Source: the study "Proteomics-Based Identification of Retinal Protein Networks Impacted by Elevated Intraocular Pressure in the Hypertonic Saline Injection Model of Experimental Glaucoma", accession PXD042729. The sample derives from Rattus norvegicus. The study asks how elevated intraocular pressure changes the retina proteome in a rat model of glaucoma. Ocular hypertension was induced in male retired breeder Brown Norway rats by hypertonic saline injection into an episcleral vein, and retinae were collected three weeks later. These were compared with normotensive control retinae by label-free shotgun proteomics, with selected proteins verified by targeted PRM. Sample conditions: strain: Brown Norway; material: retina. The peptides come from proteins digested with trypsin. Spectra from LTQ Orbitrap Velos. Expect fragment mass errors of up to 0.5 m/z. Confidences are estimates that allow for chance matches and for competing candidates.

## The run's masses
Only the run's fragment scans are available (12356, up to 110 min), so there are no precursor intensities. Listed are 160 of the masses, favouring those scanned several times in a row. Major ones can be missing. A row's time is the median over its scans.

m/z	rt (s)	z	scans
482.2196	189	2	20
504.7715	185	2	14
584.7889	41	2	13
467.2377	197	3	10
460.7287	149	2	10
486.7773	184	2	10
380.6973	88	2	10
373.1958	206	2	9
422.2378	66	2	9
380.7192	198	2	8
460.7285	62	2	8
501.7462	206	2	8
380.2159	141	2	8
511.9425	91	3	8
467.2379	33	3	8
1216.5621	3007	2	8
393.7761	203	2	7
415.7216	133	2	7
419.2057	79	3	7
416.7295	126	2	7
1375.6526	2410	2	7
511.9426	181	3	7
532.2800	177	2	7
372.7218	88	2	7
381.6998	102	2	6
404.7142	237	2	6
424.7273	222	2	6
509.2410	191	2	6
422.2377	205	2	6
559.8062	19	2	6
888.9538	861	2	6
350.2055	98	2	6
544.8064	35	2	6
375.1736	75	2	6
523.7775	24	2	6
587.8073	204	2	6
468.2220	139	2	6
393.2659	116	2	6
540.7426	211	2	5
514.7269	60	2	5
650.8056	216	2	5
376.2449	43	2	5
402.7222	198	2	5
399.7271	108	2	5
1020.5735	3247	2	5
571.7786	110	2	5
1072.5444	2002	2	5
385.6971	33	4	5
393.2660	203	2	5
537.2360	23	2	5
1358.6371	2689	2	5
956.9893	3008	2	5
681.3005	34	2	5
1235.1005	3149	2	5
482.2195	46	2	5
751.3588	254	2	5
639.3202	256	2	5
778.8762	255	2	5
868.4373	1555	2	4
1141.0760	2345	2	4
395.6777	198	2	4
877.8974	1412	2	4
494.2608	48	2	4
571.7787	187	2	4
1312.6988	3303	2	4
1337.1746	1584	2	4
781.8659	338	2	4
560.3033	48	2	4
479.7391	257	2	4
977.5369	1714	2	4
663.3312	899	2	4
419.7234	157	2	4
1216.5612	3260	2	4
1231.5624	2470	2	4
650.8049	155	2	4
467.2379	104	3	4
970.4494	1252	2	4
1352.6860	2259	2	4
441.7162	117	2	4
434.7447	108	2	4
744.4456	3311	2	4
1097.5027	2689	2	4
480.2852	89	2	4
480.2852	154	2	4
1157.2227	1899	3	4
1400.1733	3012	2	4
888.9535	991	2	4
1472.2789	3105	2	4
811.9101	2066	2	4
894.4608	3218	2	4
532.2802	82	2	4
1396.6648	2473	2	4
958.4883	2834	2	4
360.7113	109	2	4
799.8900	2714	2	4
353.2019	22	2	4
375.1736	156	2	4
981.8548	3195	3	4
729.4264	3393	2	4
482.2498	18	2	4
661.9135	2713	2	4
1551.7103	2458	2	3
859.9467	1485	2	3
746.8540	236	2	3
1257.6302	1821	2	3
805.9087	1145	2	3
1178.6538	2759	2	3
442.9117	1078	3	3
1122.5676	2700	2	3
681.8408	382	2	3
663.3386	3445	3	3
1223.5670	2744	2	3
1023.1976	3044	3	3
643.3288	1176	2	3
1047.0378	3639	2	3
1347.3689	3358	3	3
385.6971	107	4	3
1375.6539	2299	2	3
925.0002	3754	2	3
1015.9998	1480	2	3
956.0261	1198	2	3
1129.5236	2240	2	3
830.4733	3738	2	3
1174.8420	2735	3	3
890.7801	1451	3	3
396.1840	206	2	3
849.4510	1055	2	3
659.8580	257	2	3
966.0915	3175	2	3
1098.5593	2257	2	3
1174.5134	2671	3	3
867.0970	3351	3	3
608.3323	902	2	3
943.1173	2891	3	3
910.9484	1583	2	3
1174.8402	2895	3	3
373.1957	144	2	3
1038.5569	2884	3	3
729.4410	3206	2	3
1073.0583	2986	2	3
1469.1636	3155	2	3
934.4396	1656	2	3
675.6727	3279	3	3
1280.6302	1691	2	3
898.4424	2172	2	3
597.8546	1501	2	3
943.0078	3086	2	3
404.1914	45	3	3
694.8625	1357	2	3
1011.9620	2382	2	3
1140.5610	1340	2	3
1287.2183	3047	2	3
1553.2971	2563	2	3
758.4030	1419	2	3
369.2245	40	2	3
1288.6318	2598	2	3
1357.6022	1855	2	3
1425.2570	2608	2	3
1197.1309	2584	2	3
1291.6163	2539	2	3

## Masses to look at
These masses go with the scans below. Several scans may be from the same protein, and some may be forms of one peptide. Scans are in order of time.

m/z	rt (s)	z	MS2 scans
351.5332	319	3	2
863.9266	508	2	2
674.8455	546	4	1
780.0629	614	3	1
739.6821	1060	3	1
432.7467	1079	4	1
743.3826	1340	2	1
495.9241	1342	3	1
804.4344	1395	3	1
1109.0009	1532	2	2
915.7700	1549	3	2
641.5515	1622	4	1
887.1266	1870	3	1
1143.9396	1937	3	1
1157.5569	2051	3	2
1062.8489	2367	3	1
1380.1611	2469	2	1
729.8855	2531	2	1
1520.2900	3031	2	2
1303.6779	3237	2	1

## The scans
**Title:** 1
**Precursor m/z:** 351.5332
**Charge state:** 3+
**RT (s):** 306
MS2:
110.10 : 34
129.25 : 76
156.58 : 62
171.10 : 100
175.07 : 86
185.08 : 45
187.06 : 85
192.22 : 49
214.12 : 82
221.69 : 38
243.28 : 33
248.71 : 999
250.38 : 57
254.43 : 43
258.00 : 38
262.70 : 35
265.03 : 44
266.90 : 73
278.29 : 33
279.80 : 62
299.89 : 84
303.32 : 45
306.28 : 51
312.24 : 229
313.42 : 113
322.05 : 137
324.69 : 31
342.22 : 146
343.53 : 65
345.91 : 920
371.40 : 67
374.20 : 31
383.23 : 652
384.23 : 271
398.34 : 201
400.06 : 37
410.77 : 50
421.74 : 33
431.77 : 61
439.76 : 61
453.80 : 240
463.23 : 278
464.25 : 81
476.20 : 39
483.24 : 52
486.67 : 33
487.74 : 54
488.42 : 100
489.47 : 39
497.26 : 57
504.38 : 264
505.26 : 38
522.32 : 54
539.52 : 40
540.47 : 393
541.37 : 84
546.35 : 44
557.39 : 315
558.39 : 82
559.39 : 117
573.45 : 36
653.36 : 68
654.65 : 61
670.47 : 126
Explained peaks: 248.71 y4^2, 345.91 p-18^3, 383.23 y3, 557.39 b5, 463.23 y8^2, 453.80 y8-18^2, 312.24 y2, 398.34 y7^2, 670.47 b6, 175.07 y1, 558.39 b5 13C, 439.76 b8^2, 306.28 y5^2, 221.69 b4^2, 110.10 immonium H
Peptide: KELADIAHR
Confidence: secure
Protein: Fructose-bisphosphate aldolase A (Aldoa, P05065)

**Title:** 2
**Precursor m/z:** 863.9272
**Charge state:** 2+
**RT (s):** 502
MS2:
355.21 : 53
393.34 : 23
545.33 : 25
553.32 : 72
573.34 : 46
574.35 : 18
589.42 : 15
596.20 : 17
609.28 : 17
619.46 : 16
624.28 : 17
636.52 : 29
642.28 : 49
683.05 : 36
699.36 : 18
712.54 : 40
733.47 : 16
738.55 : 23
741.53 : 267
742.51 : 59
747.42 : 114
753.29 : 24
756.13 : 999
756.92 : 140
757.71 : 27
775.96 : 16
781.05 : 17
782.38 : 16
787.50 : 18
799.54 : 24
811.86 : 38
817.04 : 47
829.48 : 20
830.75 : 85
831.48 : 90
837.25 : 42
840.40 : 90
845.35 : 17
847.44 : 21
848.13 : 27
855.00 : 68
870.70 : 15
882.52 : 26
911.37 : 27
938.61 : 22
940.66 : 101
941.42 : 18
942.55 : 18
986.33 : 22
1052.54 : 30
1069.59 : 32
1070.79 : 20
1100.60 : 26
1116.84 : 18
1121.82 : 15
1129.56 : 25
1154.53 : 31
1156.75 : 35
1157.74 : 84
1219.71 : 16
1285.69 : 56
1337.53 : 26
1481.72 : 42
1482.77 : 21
Explained peaks: 756.13 y14^2, 741.53 y7, 940.66 y9, 840.40 b8-18, 553.32 b5-18, 855.00 p-18^2, 742.51 y7 13C, 1285.69 y12, 573.34 y5, 1481.72 b14, 1156.75 y11, 1069.59 y10, 1154.53 b11, 1052.54 y10-17, 986.33 b9, 1482.77 b14 13C, 574.35 y5 13C
Peptide: SEPQESEAKPAPTEVK
Confidence: secure
Protein: Neural cell adhesion molecule 1 (Ncam1, P13596)

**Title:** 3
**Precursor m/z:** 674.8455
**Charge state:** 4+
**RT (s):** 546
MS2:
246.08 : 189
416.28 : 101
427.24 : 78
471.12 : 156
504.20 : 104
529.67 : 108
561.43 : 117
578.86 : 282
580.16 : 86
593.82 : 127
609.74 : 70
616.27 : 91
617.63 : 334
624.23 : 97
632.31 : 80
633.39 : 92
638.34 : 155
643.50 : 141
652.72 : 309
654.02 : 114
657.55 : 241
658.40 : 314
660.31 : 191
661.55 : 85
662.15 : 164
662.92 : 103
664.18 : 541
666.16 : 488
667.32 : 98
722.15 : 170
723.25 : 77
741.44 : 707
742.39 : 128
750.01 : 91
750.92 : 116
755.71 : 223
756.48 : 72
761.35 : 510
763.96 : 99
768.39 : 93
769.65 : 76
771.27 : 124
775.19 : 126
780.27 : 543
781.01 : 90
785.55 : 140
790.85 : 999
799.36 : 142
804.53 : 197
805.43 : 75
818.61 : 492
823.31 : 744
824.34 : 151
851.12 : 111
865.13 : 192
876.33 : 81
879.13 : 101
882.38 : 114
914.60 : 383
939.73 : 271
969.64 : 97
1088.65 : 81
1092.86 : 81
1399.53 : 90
Explained peaks: 741.44 y7 or b7, 780.27 y22^3, 761.35 y21^3, 914.60 b17^2, 652.72 y18^3 or b18^3, 578.86 y11^2, 246.08 y2, 643.50 y12^2, 593.82 b11^2, 771.27 b14^2, 851.12 b24^3, 529.67 b10^2, 416.28 b4, 879.13 b16^2, 969.64 b18-18^2 or y18-18^2, 633.39 b12-18^2, 1092.86 y20^2
Peptide: TEKGPVETKSEPQESEAKPAPTEVK
Confidence: secure
Protein: a variant or close relative of Neural cell adhesion molecule 1 (Ncam1, P13596)

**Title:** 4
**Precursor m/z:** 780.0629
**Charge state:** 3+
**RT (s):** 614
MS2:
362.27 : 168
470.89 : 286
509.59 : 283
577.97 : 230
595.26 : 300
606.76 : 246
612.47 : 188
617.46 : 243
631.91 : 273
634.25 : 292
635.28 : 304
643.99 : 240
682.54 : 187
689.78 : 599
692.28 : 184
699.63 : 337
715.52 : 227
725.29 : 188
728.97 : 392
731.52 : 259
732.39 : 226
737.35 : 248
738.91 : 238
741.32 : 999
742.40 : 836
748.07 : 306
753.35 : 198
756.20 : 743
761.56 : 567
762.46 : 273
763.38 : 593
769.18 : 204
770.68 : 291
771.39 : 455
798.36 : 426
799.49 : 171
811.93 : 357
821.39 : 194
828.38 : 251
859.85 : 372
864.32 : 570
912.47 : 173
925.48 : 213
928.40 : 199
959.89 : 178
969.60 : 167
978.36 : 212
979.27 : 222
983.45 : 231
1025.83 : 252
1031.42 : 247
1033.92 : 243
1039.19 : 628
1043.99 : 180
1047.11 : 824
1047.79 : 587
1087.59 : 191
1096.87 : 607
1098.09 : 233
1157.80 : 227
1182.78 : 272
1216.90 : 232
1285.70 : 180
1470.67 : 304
Relative to scan 2, the neutral mass is about 611.33 Da heavier. The peaks in common include scan 2's y7, y12 and y14^2.
Explained peaks: 741.32 y7, 1047.11 b20^2, 756.20 y14^2, 1096.87 b21^2, 864.32 y16^2, 728.97 y20^3, 699.63 b13^2 or b7, 635.28 b12^2, 595.26 b6-17, 470.89 y9^2, 731.52 b21^3, 828.38 b8, 925.48 b9, 978.36 y18^2, 928.40 y17^2, 1087.59 b21-18^2, 612.47 b6, 1285.70 y12, 969.60 y18-18^2
Peptide: GPVETKSEPQESEAKPAPTEVK
Confidence: secure
Protein: Neural cell adhesion molecule 1 (Ncam1, P13596)

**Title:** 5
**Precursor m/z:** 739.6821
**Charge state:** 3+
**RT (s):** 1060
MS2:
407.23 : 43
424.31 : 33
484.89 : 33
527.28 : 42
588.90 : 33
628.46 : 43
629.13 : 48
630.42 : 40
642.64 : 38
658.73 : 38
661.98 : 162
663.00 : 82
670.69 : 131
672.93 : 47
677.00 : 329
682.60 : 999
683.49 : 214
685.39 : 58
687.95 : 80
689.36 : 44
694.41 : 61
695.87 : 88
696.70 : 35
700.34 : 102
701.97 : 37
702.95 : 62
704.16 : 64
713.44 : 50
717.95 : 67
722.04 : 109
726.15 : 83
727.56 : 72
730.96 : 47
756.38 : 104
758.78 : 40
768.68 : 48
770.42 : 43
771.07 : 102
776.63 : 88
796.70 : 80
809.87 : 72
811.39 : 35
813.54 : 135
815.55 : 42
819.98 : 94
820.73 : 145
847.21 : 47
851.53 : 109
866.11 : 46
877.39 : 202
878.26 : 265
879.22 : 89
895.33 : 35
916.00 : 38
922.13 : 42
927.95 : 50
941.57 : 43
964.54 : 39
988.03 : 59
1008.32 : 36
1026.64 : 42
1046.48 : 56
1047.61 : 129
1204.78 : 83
Explained peaks: 682.60 y18^3, 878.26 b8-17, 877.39 y16^2 or b8-18, 661.98 y12^2, 813.54 y7, 1047.61 y9, 819.98 y15^2, 879.22 b8-17 13C, 702.95 b13^2, 941.57 y17^2, 815.55 b15^2, 895.33 b8
Peptide: GDYKDNSDFGAPHPQVQSVR
Confidence: probable
Protein: Beta-crystallin B2 (Crybb2, P62697)

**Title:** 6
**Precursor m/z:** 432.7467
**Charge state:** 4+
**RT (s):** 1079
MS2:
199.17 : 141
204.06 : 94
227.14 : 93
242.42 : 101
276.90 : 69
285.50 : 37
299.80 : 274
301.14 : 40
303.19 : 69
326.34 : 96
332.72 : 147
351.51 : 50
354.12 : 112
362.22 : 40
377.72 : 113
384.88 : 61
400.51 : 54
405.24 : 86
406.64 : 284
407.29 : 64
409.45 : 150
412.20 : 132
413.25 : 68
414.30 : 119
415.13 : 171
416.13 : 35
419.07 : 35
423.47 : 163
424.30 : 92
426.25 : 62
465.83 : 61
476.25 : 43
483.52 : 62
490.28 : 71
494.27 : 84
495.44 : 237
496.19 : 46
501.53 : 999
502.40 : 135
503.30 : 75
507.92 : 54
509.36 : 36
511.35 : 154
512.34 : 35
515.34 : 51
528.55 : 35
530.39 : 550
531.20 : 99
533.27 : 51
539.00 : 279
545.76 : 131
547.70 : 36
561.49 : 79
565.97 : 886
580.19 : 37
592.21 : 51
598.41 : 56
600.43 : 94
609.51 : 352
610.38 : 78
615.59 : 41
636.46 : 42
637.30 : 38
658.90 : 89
Explained peaks: 501.53 y14^3, 565.97 y10^2, 530.39 y9^2, 609.51 y11^2, 511.35 b5, 199.17 a2, 412.20 b4, 414.30 y3-17, 377.72 y10^3, 354.12 y9^3, 227.14 b2, 658.90 y12^2, 494.27 b5-17, 303.19 y2, 598.41 b6, 512.34 b5 13C
Peptide: LLGQVSAEDLAAEKKR
Confidence: secure
Protein: a variant or close relative of Biliverdin reductase A (Blvra, P46844)

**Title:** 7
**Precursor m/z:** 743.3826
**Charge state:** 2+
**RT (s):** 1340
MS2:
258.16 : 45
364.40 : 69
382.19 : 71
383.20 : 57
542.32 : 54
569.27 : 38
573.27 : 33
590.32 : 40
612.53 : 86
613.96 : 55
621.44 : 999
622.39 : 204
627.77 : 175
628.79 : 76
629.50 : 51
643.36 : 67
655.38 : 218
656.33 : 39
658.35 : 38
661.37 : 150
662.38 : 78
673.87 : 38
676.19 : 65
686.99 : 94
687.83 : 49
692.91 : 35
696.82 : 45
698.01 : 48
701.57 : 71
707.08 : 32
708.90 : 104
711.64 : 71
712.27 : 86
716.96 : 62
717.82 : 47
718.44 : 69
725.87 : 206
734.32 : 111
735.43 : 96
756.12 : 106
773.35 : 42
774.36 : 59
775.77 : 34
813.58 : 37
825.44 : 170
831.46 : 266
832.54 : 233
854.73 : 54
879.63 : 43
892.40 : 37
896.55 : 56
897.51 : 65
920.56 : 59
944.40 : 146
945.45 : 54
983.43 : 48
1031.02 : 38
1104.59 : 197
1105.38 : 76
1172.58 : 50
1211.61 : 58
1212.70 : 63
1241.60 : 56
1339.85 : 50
Explained peaks: 621.44 y11^2, 831.46 y8, 655.38 b5, 1104.59 y10, 825.44 b7, 661.37 y6, 944.40 y9, 734.32 p-18^2, 686.99 y12^2, 612.53 y11-18^2, 712.27 b6, 662.38 y6 13C, 382.19 b3, 643.36 y6-18, 774.36 y7, 1211.61 b11, 896.55 b8, 1241.60 y11, 945.45 y9 13C, 542.32 b4, 983.43 b9, 258.16 y2-17, 590.32 y5, 656.33 b5 13C, 573.27 y5-17
Peptide: IMHC(+57.02)LGLASDIQK
Confidence: secure
Protein: Biliverdin reductase A (Blvra, P46844)

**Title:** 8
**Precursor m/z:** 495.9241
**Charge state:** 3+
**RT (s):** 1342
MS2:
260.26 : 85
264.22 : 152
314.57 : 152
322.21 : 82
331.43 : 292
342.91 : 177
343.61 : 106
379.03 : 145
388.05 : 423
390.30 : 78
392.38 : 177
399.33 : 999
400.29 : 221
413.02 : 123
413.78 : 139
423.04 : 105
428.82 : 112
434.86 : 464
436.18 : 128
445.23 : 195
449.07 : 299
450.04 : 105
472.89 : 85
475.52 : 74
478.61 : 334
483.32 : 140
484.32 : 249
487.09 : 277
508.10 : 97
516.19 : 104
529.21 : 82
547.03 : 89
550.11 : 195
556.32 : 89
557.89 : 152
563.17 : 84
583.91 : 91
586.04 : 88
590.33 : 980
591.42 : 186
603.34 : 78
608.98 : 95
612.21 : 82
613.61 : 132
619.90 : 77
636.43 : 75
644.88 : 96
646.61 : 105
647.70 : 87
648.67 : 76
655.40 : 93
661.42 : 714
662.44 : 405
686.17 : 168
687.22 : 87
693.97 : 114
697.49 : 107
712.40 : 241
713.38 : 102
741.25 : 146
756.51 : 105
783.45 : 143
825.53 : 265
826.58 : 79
The same neutral mass as scan 7, in a different charge state and at about the same time. The peaks in common include scan 7's b5, b6, b7, y5 and y6.
Explained peaks: 590.33 y5, 661.42 y6, 388.05 y7^2, 662.44 y6 13C, 449.07 b8^2, 331.43 y6^2, 825.53 b7, 712.40 b6, 550.11 b10^2, 591.42 y5 13C, 713.38 b6 13C, 655.40 b5, 472.89 y9^2, 826.58 b7 13C
Peptide: IMHC(+57.02)LGLASDIQK
Confidence: secure
Protein: Biliverdin reductase A (Blvra, P46844)

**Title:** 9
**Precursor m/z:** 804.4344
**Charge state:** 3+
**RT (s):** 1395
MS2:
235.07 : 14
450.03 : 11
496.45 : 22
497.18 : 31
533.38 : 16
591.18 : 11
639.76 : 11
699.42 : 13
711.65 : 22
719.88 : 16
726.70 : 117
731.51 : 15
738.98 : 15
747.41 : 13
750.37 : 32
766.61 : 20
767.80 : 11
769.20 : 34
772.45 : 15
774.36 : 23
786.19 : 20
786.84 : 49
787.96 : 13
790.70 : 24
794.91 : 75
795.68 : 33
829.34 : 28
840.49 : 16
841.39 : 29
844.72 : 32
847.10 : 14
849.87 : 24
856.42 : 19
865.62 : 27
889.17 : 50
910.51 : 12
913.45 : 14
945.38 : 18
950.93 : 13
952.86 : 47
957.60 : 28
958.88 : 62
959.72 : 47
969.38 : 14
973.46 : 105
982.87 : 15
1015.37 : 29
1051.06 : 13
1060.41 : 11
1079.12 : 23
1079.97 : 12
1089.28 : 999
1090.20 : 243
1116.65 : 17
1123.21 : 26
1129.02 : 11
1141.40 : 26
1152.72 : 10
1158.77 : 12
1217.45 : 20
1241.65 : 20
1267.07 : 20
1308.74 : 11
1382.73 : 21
Explained peaks: 1089.28 y19^2, 726.70 y19^3, 1015.37 b18^2, 865.62 b15^2, 496.45 y4
Peptide: PHPYPALTPEQKKELADIAHR
Confidence: secure
Protein: Fructose-bisphosphate aldolase A (Aldoa, P05065)

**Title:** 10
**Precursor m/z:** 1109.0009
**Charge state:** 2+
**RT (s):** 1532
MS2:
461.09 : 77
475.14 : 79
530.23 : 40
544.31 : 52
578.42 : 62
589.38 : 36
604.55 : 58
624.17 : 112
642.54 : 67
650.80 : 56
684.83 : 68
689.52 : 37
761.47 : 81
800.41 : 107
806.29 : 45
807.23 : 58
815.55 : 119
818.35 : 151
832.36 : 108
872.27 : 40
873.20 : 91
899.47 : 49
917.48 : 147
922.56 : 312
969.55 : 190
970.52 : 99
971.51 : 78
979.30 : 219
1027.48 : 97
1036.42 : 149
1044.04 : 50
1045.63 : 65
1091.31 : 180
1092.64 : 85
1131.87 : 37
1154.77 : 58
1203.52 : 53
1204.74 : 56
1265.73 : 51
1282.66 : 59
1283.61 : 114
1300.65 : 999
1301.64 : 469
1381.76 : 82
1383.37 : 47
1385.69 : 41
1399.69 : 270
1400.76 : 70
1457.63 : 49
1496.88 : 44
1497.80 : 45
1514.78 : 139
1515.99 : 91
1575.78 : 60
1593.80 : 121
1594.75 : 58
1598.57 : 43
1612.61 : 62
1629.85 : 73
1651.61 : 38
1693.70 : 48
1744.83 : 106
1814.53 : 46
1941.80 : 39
Explained peaks: 1300.65 y11, 1301.64 y11 13C, 922.56 y16^2, 1399.69 y12, 979.30 y17^2, 969.55 y8, 818.35 b7, 917.48 b8, 1514.78 y13, 1593.80 b14, 815.55 y14^2, 1283.61 y11-17, 624.17 y5, 832.36 y7, 800.41 b7-18, 1744.83 y15, 970.52 y8 13C, 873.20 y15^2, 1381.76 y12-18, 761.47 y6, 1629.85 y14, 1400.76 y12 13C, 1575.78 b14-18, 1282.66 y11-18, 1594.75 b14 13C, 650.80 y11^2, 1203.52 y10, 899.47 b8-18, 1497.80 y13-17, 1496.88 y13-18, 1385.69 b12, 1941.80 b17
Peptide: MEIVDDDVPSFHAHGYQEK
Confidence: secure
Protein: Beta-crystallin B2 (Crybb2, P62697)

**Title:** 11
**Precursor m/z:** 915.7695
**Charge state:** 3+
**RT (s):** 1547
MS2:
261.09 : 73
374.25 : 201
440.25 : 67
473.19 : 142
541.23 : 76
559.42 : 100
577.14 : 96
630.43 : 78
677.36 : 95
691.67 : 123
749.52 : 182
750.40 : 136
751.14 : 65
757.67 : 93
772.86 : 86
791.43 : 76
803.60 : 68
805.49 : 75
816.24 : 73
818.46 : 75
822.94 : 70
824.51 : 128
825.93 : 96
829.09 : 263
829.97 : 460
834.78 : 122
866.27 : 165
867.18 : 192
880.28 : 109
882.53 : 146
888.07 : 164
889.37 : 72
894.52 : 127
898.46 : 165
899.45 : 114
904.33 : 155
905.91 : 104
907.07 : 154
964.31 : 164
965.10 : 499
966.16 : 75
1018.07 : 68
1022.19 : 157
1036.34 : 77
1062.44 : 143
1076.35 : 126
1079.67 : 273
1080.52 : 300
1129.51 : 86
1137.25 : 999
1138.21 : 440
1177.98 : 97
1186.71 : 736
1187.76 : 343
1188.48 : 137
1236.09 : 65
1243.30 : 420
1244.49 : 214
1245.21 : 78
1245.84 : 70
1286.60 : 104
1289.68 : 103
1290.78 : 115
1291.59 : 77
Relative to scan 10, the neutral mass is about 528.30 Da heavier. Recurring here: that scan's b7. Shifted by that mass, divided by the ion's charge: scan 10's y6 to 1289.68 (y11 here), y14^2 to 1079.67 (y19^2 here), y15^2 to 1137.25 (y20^2 here), y16^2 to 1186.71 (y21^2 here), y17^2 to 1243.30 (y22^2 here).
Explained peaks: 1137.25 y20^2, 1186.71 y21^2, 1243.30 y22^2, 1079.67 y19^2, 374.25 b3, 749.52 y13^2, 898.46 b16-18^2, 866.27 y15^2 or y23-18^3, 964.31 y17^2, 1022.19 y18^2, 473.19 b4, 1289.68 y11, 577.14 y10^2, 825.93 b15^2, 1036.34 b18^2, 791.43 y21^3, 818.46 b7, 261.09 b2, 889.37 a8, 822.94 y14^2
Peptide: MEIVDDDVPSFHAHGYQEKVSSVR
Confidence: secure
Protein: Beta-crystallin B2 (Crybb2, P62697)

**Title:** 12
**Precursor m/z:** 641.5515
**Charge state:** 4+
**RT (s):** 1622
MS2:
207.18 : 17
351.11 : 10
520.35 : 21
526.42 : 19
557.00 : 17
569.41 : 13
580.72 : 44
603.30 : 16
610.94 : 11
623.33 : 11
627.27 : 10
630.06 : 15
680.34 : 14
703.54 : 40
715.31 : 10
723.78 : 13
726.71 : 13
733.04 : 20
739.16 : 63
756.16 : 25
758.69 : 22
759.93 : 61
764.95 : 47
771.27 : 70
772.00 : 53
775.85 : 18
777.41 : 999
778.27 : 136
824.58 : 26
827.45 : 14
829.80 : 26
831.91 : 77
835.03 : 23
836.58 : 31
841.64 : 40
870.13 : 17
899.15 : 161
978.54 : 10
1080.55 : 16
Explained peaks: none made
Peptide: not identified

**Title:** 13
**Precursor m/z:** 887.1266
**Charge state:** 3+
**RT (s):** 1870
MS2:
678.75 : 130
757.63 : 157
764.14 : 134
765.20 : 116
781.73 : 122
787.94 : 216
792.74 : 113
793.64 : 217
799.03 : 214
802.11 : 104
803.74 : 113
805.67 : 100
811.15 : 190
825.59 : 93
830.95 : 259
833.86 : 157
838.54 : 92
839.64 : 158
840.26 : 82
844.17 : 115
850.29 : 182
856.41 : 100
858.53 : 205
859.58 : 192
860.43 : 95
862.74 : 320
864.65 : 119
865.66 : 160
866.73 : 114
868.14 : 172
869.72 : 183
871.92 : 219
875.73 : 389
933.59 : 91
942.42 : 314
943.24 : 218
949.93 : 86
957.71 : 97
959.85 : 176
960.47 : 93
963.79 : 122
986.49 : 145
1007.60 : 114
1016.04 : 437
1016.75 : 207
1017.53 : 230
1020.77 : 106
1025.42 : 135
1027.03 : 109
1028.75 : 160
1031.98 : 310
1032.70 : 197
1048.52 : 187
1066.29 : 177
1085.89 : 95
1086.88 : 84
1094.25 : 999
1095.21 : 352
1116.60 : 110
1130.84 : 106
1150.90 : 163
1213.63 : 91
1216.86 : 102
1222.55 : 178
Explained peaks: 1094.25 y21^2, 1016.04 y19^2, 942.42 b10, 830.95 y15^2, 943.24 b10 13C, 1150.90 y22^2, 757.63 y14^2
Peptide: GSTNLGVNQAGFTLHSAIYAARPDAK
Confidence: probable
Protein: Alpha-adducin (Add1, Q63028)

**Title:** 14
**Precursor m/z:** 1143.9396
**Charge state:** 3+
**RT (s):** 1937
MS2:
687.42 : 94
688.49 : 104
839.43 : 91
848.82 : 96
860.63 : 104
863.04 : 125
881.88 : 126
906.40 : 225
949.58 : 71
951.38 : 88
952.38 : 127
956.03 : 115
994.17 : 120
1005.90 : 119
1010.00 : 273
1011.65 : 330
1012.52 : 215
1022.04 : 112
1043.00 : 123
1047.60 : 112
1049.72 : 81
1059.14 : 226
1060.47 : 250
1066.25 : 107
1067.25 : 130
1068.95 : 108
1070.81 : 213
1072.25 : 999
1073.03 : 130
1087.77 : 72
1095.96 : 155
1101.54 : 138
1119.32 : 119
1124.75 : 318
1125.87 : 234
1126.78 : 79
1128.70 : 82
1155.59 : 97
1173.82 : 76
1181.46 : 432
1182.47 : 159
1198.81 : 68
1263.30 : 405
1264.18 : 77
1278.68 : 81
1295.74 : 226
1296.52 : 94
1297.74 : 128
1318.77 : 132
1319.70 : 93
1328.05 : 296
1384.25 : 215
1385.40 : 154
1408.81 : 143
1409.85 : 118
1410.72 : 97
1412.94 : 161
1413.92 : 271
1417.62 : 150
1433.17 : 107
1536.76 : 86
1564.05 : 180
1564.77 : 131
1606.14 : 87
Explained peaks: 1072.25 y28^3, 1181.46 b21^2, 1011.65 b18^2, 1124.75 b20^2, 1010.00 y17^2, 1295.74 y11, 906.40 y8, 1384.25 b24^2, 1564.05 y27^2, 1412.94 b13, 1408.81 y12, 1067.25 y18^2, 1297.74 b12, 1409.85 y12 13C, 1433.17 b25^2, 860.63 b8, 1536.76 y13, 1278.68 y11-17, 1198.81 b11
Peptide: TDSLSSLRPIKVDSQEHKIILYENPNFTGK
Confidence: probable
Protein: Beta-crystallin B2 (Crybb2, P62697)

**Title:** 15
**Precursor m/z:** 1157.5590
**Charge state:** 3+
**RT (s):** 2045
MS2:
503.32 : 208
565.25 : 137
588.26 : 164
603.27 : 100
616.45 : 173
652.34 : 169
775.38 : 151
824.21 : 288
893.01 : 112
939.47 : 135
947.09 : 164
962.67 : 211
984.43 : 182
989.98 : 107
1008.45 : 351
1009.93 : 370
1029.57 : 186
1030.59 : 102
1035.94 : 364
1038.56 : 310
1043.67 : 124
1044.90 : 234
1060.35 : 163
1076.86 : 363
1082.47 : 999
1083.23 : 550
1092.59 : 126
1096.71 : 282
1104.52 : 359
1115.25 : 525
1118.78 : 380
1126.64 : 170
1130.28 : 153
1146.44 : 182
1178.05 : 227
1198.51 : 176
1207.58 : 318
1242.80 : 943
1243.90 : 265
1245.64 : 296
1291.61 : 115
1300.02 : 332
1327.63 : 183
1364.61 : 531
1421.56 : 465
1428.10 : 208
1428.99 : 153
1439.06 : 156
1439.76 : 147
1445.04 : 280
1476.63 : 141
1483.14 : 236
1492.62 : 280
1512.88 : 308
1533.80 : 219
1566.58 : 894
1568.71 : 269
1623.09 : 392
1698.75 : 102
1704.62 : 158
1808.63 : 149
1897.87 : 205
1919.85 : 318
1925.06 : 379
Explained peaks: 1082.47 y28^3, 1242.80 y22^2, 1566.58 y27^2, 1364.61 y24^2, 1623.09 y28^2, 1104.52 y20^2, 1300.02 y23^2, 1245.64 b10-18, 1492.62 y26^2, 962.67 b16^2, 1428.10 y25^2, 1146.44 y10, 616.45 b5, 1439.76 b12-18, 565.25 y5
Peptide: IIIFEQENFQ(+0.98)GHSHELSGPC(+57.02)PNLKETGMEK
Confidence: outside chance
Runners-up: IIIFEQENFQGHSHELSGPC(+57.02)PN(+0.98)LKETGMEK (outside chance); IIIFEQEN(+0.98)FQGHSHELSGPC(+57.02)PNLKETGMEK (outside chance)
Protein: Beta-crystallin B2 (Crybb2, P62697), if the peptide is right

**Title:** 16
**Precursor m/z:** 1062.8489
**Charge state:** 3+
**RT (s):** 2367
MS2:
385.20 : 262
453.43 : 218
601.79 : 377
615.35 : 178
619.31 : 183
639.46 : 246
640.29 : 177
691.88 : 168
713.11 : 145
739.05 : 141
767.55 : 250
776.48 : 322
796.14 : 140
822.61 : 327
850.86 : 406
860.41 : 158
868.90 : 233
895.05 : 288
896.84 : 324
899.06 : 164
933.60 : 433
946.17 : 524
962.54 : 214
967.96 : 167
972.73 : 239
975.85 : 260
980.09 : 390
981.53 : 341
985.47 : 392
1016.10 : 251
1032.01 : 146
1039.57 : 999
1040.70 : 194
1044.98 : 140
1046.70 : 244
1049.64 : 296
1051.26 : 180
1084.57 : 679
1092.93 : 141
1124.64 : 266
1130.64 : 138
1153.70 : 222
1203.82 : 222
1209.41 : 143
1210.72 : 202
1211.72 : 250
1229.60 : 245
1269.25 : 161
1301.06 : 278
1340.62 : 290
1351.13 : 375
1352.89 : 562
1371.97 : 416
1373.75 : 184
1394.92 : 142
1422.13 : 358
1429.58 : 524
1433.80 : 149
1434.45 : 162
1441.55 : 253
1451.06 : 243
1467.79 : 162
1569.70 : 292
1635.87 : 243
Explained peaks: 1084.57 b12, 980.09 y16^2, 1301.06 y24^2, 1441.55 b28^2, 868.90 b18^2, 619.31 y5, 1209.41 y10
Peptide: SRSPGTPAGEGSGSPPKWQIGEQEFEALMR
Confidence: probable
Protein: Alpha-adducin (Add1, Q63028)

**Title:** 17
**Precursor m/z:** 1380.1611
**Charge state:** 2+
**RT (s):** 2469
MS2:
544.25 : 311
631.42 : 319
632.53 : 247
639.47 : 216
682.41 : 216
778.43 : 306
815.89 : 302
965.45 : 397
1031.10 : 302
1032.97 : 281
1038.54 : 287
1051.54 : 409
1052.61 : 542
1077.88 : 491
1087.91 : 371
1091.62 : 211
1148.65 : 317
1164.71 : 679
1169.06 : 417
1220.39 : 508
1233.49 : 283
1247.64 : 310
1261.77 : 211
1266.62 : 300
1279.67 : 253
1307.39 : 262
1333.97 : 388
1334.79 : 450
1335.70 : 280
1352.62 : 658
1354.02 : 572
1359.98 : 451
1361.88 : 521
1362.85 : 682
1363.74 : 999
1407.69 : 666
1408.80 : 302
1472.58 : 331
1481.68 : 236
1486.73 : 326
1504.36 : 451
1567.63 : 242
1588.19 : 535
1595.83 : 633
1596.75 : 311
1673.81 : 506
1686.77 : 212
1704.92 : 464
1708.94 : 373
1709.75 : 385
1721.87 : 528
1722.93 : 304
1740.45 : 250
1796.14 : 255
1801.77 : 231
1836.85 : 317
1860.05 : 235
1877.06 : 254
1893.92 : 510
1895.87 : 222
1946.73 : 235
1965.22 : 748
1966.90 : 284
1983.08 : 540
Explained peaks: 1164.71 y10, 1407.69 y12, 1352.62 b12, 1595.83 b14, 1721.87 y15, 1893.92 y17, 1051.54 y9, 1709.75 b15 13C, 1708.94 b15, 631.42 y6, 1836.85 y16, 544.25 y5, 1596.75 b14 13C, 778.43 y7, 1722.93 y15 13C, 1408.80 y12 13C, 1038.54 b9, 1233.49 y22^2 or b22-18^2, 1032.97 y19^2, 1307.39 b23^2, 1279.67 y11, 1091.62 b10-18
Peptide: FFLC(+57.02)QVAGDAKDKDISWFSPNGEK
Confidence: secure
Protein: Neural cell adhesion molecule 1 (Ncam1, P13596)

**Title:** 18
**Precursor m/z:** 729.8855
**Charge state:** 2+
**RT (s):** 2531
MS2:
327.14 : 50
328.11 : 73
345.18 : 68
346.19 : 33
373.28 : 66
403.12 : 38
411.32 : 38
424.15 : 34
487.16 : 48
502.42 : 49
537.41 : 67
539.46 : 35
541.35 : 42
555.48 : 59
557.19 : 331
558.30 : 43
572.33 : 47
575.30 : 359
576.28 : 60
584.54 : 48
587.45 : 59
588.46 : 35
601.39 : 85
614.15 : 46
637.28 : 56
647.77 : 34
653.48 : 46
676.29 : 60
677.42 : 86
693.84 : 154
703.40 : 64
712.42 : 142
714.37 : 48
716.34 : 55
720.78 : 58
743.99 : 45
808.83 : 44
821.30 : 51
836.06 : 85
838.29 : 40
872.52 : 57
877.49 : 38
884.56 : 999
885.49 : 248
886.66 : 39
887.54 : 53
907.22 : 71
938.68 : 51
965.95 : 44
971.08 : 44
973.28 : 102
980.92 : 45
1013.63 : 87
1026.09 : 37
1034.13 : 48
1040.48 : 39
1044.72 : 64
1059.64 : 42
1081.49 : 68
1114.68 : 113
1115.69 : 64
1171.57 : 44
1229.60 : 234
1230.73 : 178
Explained peaks: 884.56 y7, 575.30 b5, 557.19 b5-18, 885.49 y7 13C, 1229.60 y10, 1230.73 y10 13C, 1114.68 y9, 1013.63 y8, 328.11 b3-17, 345.18 b3, 1115.69 y9 13C, 576.28 b5 13C, 587.45 y4, 872.52 b8, 327.14 b3-18, 1171.57 b10, 1040.48 b9-18
Peptide: TQDTEPSLWLLR
Confidence: secure
Protein: Cyclic nucleotide-gated channel beta-1 (Cngb1, A0A8I5ZN27)

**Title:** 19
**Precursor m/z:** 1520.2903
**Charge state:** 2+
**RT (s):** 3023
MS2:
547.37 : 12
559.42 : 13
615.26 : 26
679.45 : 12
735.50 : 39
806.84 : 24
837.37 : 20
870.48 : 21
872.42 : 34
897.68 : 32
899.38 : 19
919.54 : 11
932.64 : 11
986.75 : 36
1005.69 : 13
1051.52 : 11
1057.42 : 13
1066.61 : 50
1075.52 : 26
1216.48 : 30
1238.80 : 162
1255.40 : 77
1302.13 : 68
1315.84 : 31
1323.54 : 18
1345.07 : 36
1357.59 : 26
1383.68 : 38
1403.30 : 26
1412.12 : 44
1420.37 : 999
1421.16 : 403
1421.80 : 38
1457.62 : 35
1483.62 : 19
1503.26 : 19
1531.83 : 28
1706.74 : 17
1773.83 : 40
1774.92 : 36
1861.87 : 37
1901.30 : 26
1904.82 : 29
Explained peaks: 1420.37 y28^2, 1238.80 a13, 1066.61 b11, 1773.83 y17, 1774.92 y17 13C, 986.75 y9, 1315.84 y12, 1531.83 y14, 559.42 y5, 547.37 b6-18, 919.54 b10
Peptide: TVPPAVPGVTFLSGGQSEEEASINLNAINK
Confidence: probable
Protein: Fructose-bisphosphate aldolase A (Aldoa, P05065)

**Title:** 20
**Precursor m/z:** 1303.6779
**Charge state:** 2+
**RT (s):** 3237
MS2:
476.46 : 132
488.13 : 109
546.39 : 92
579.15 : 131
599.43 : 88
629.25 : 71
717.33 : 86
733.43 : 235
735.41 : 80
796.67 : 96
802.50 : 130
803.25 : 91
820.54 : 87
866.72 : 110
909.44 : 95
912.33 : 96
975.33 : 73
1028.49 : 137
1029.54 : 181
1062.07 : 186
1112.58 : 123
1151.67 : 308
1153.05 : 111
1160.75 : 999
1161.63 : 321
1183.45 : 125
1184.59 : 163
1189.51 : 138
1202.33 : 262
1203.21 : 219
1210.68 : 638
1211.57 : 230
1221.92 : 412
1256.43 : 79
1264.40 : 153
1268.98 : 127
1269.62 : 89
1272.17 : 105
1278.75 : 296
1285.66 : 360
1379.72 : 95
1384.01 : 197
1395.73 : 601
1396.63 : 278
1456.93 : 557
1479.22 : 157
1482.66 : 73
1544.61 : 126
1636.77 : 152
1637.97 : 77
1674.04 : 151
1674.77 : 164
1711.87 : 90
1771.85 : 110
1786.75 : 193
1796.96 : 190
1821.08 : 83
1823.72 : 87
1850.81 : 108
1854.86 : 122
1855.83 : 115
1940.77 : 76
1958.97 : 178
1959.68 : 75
Explained peaks: none made
Peptide: not identified

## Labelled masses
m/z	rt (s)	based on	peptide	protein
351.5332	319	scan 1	KELADIAHR	Aldoa
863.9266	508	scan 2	SEPQESEAKPAPTEVK	Ncam1
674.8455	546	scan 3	TEKGPVETKSEPQESEAKPAPTEVK	a variant or close relative of Ncam1
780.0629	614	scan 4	GPVETKSEPQESEAKPAPTEVK	Ncam1
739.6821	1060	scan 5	GDYKDNSDFGAPHPQVQSVR	Crybb2
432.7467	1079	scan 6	LLGQVSAEDLAAEKKR	a variant or close relative of Blvra
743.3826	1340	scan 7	IMHC(+57.02)LGLASDIQK	Blvra
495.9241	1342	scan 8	IMHC(+57.02)LGLASDIQK	Blvra
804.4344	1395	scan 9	PHPYPALTPEQKKELADIAHR	Aldoa
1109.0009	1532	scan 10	MEIVDDDVPSFHAHGYQEK	Crybb2
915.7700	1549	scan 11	MEIVDDDVPSFHAHGYQEKVSSVR	Crybb2
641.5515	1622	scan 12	unknown	-
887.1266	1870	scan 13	GSTNLGVNQAGFTLHSAIYAARPDAK	Add1
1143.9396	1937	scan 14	TDSLSSLRPIKVDSQEHKIILYENPNFTGK	Crybb2
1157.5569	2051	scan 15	IIIFEQENFQ(+0.98)GHSHELSGPC(+57.02)PNLKETGMEK (only a guess)	Crybb2, if the peptide is right
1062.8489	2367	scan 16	SRSPGTPAGEGSGSPPKWQIGEQEFEALMR	Add1
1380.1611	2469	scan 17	FFLC(+57.02)QVAGDAKDKDISWFSPNGEK	Ncam1
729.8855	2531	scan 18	TQDTEPSLWLLR	Cngb1
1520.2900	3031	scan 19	TVPPAVPGVTFLSGGQSEEEASINLNAINK	Aldoa
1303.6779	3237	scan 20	unknown	-

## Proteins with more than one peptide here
- Scans 1, 9 and 19: 3 peptides of Fructose-bisphosphate aldolase A (Aldoa, P05065). These scans cover residues 2-22 and 260-289 of its 364 residues.
- Scans 2, 3, 4 and 17: 4 peptides of Neural cell adhesion molecule 1 (Ncam1, P13596) or of its close relatives.
- Scans 5, 10, 11 and 14: 4 peptides of Beta-crystallin B2 (Crybb2, P62697). These scans cover residues 91-120, 122-145 and 169-188 of its 205 residues. Scan 15 may belong here too.
- Scans 6, 7 and 8: 2 peptides of Biliverdin reductase A (Blvra, P46844) or of its close relatives.
- Scans 13 and 16: 2 peptides of Alpha-adducin (Add1, Q63028). These scans cover residues 210-235 and 353-382 of its 735 residues.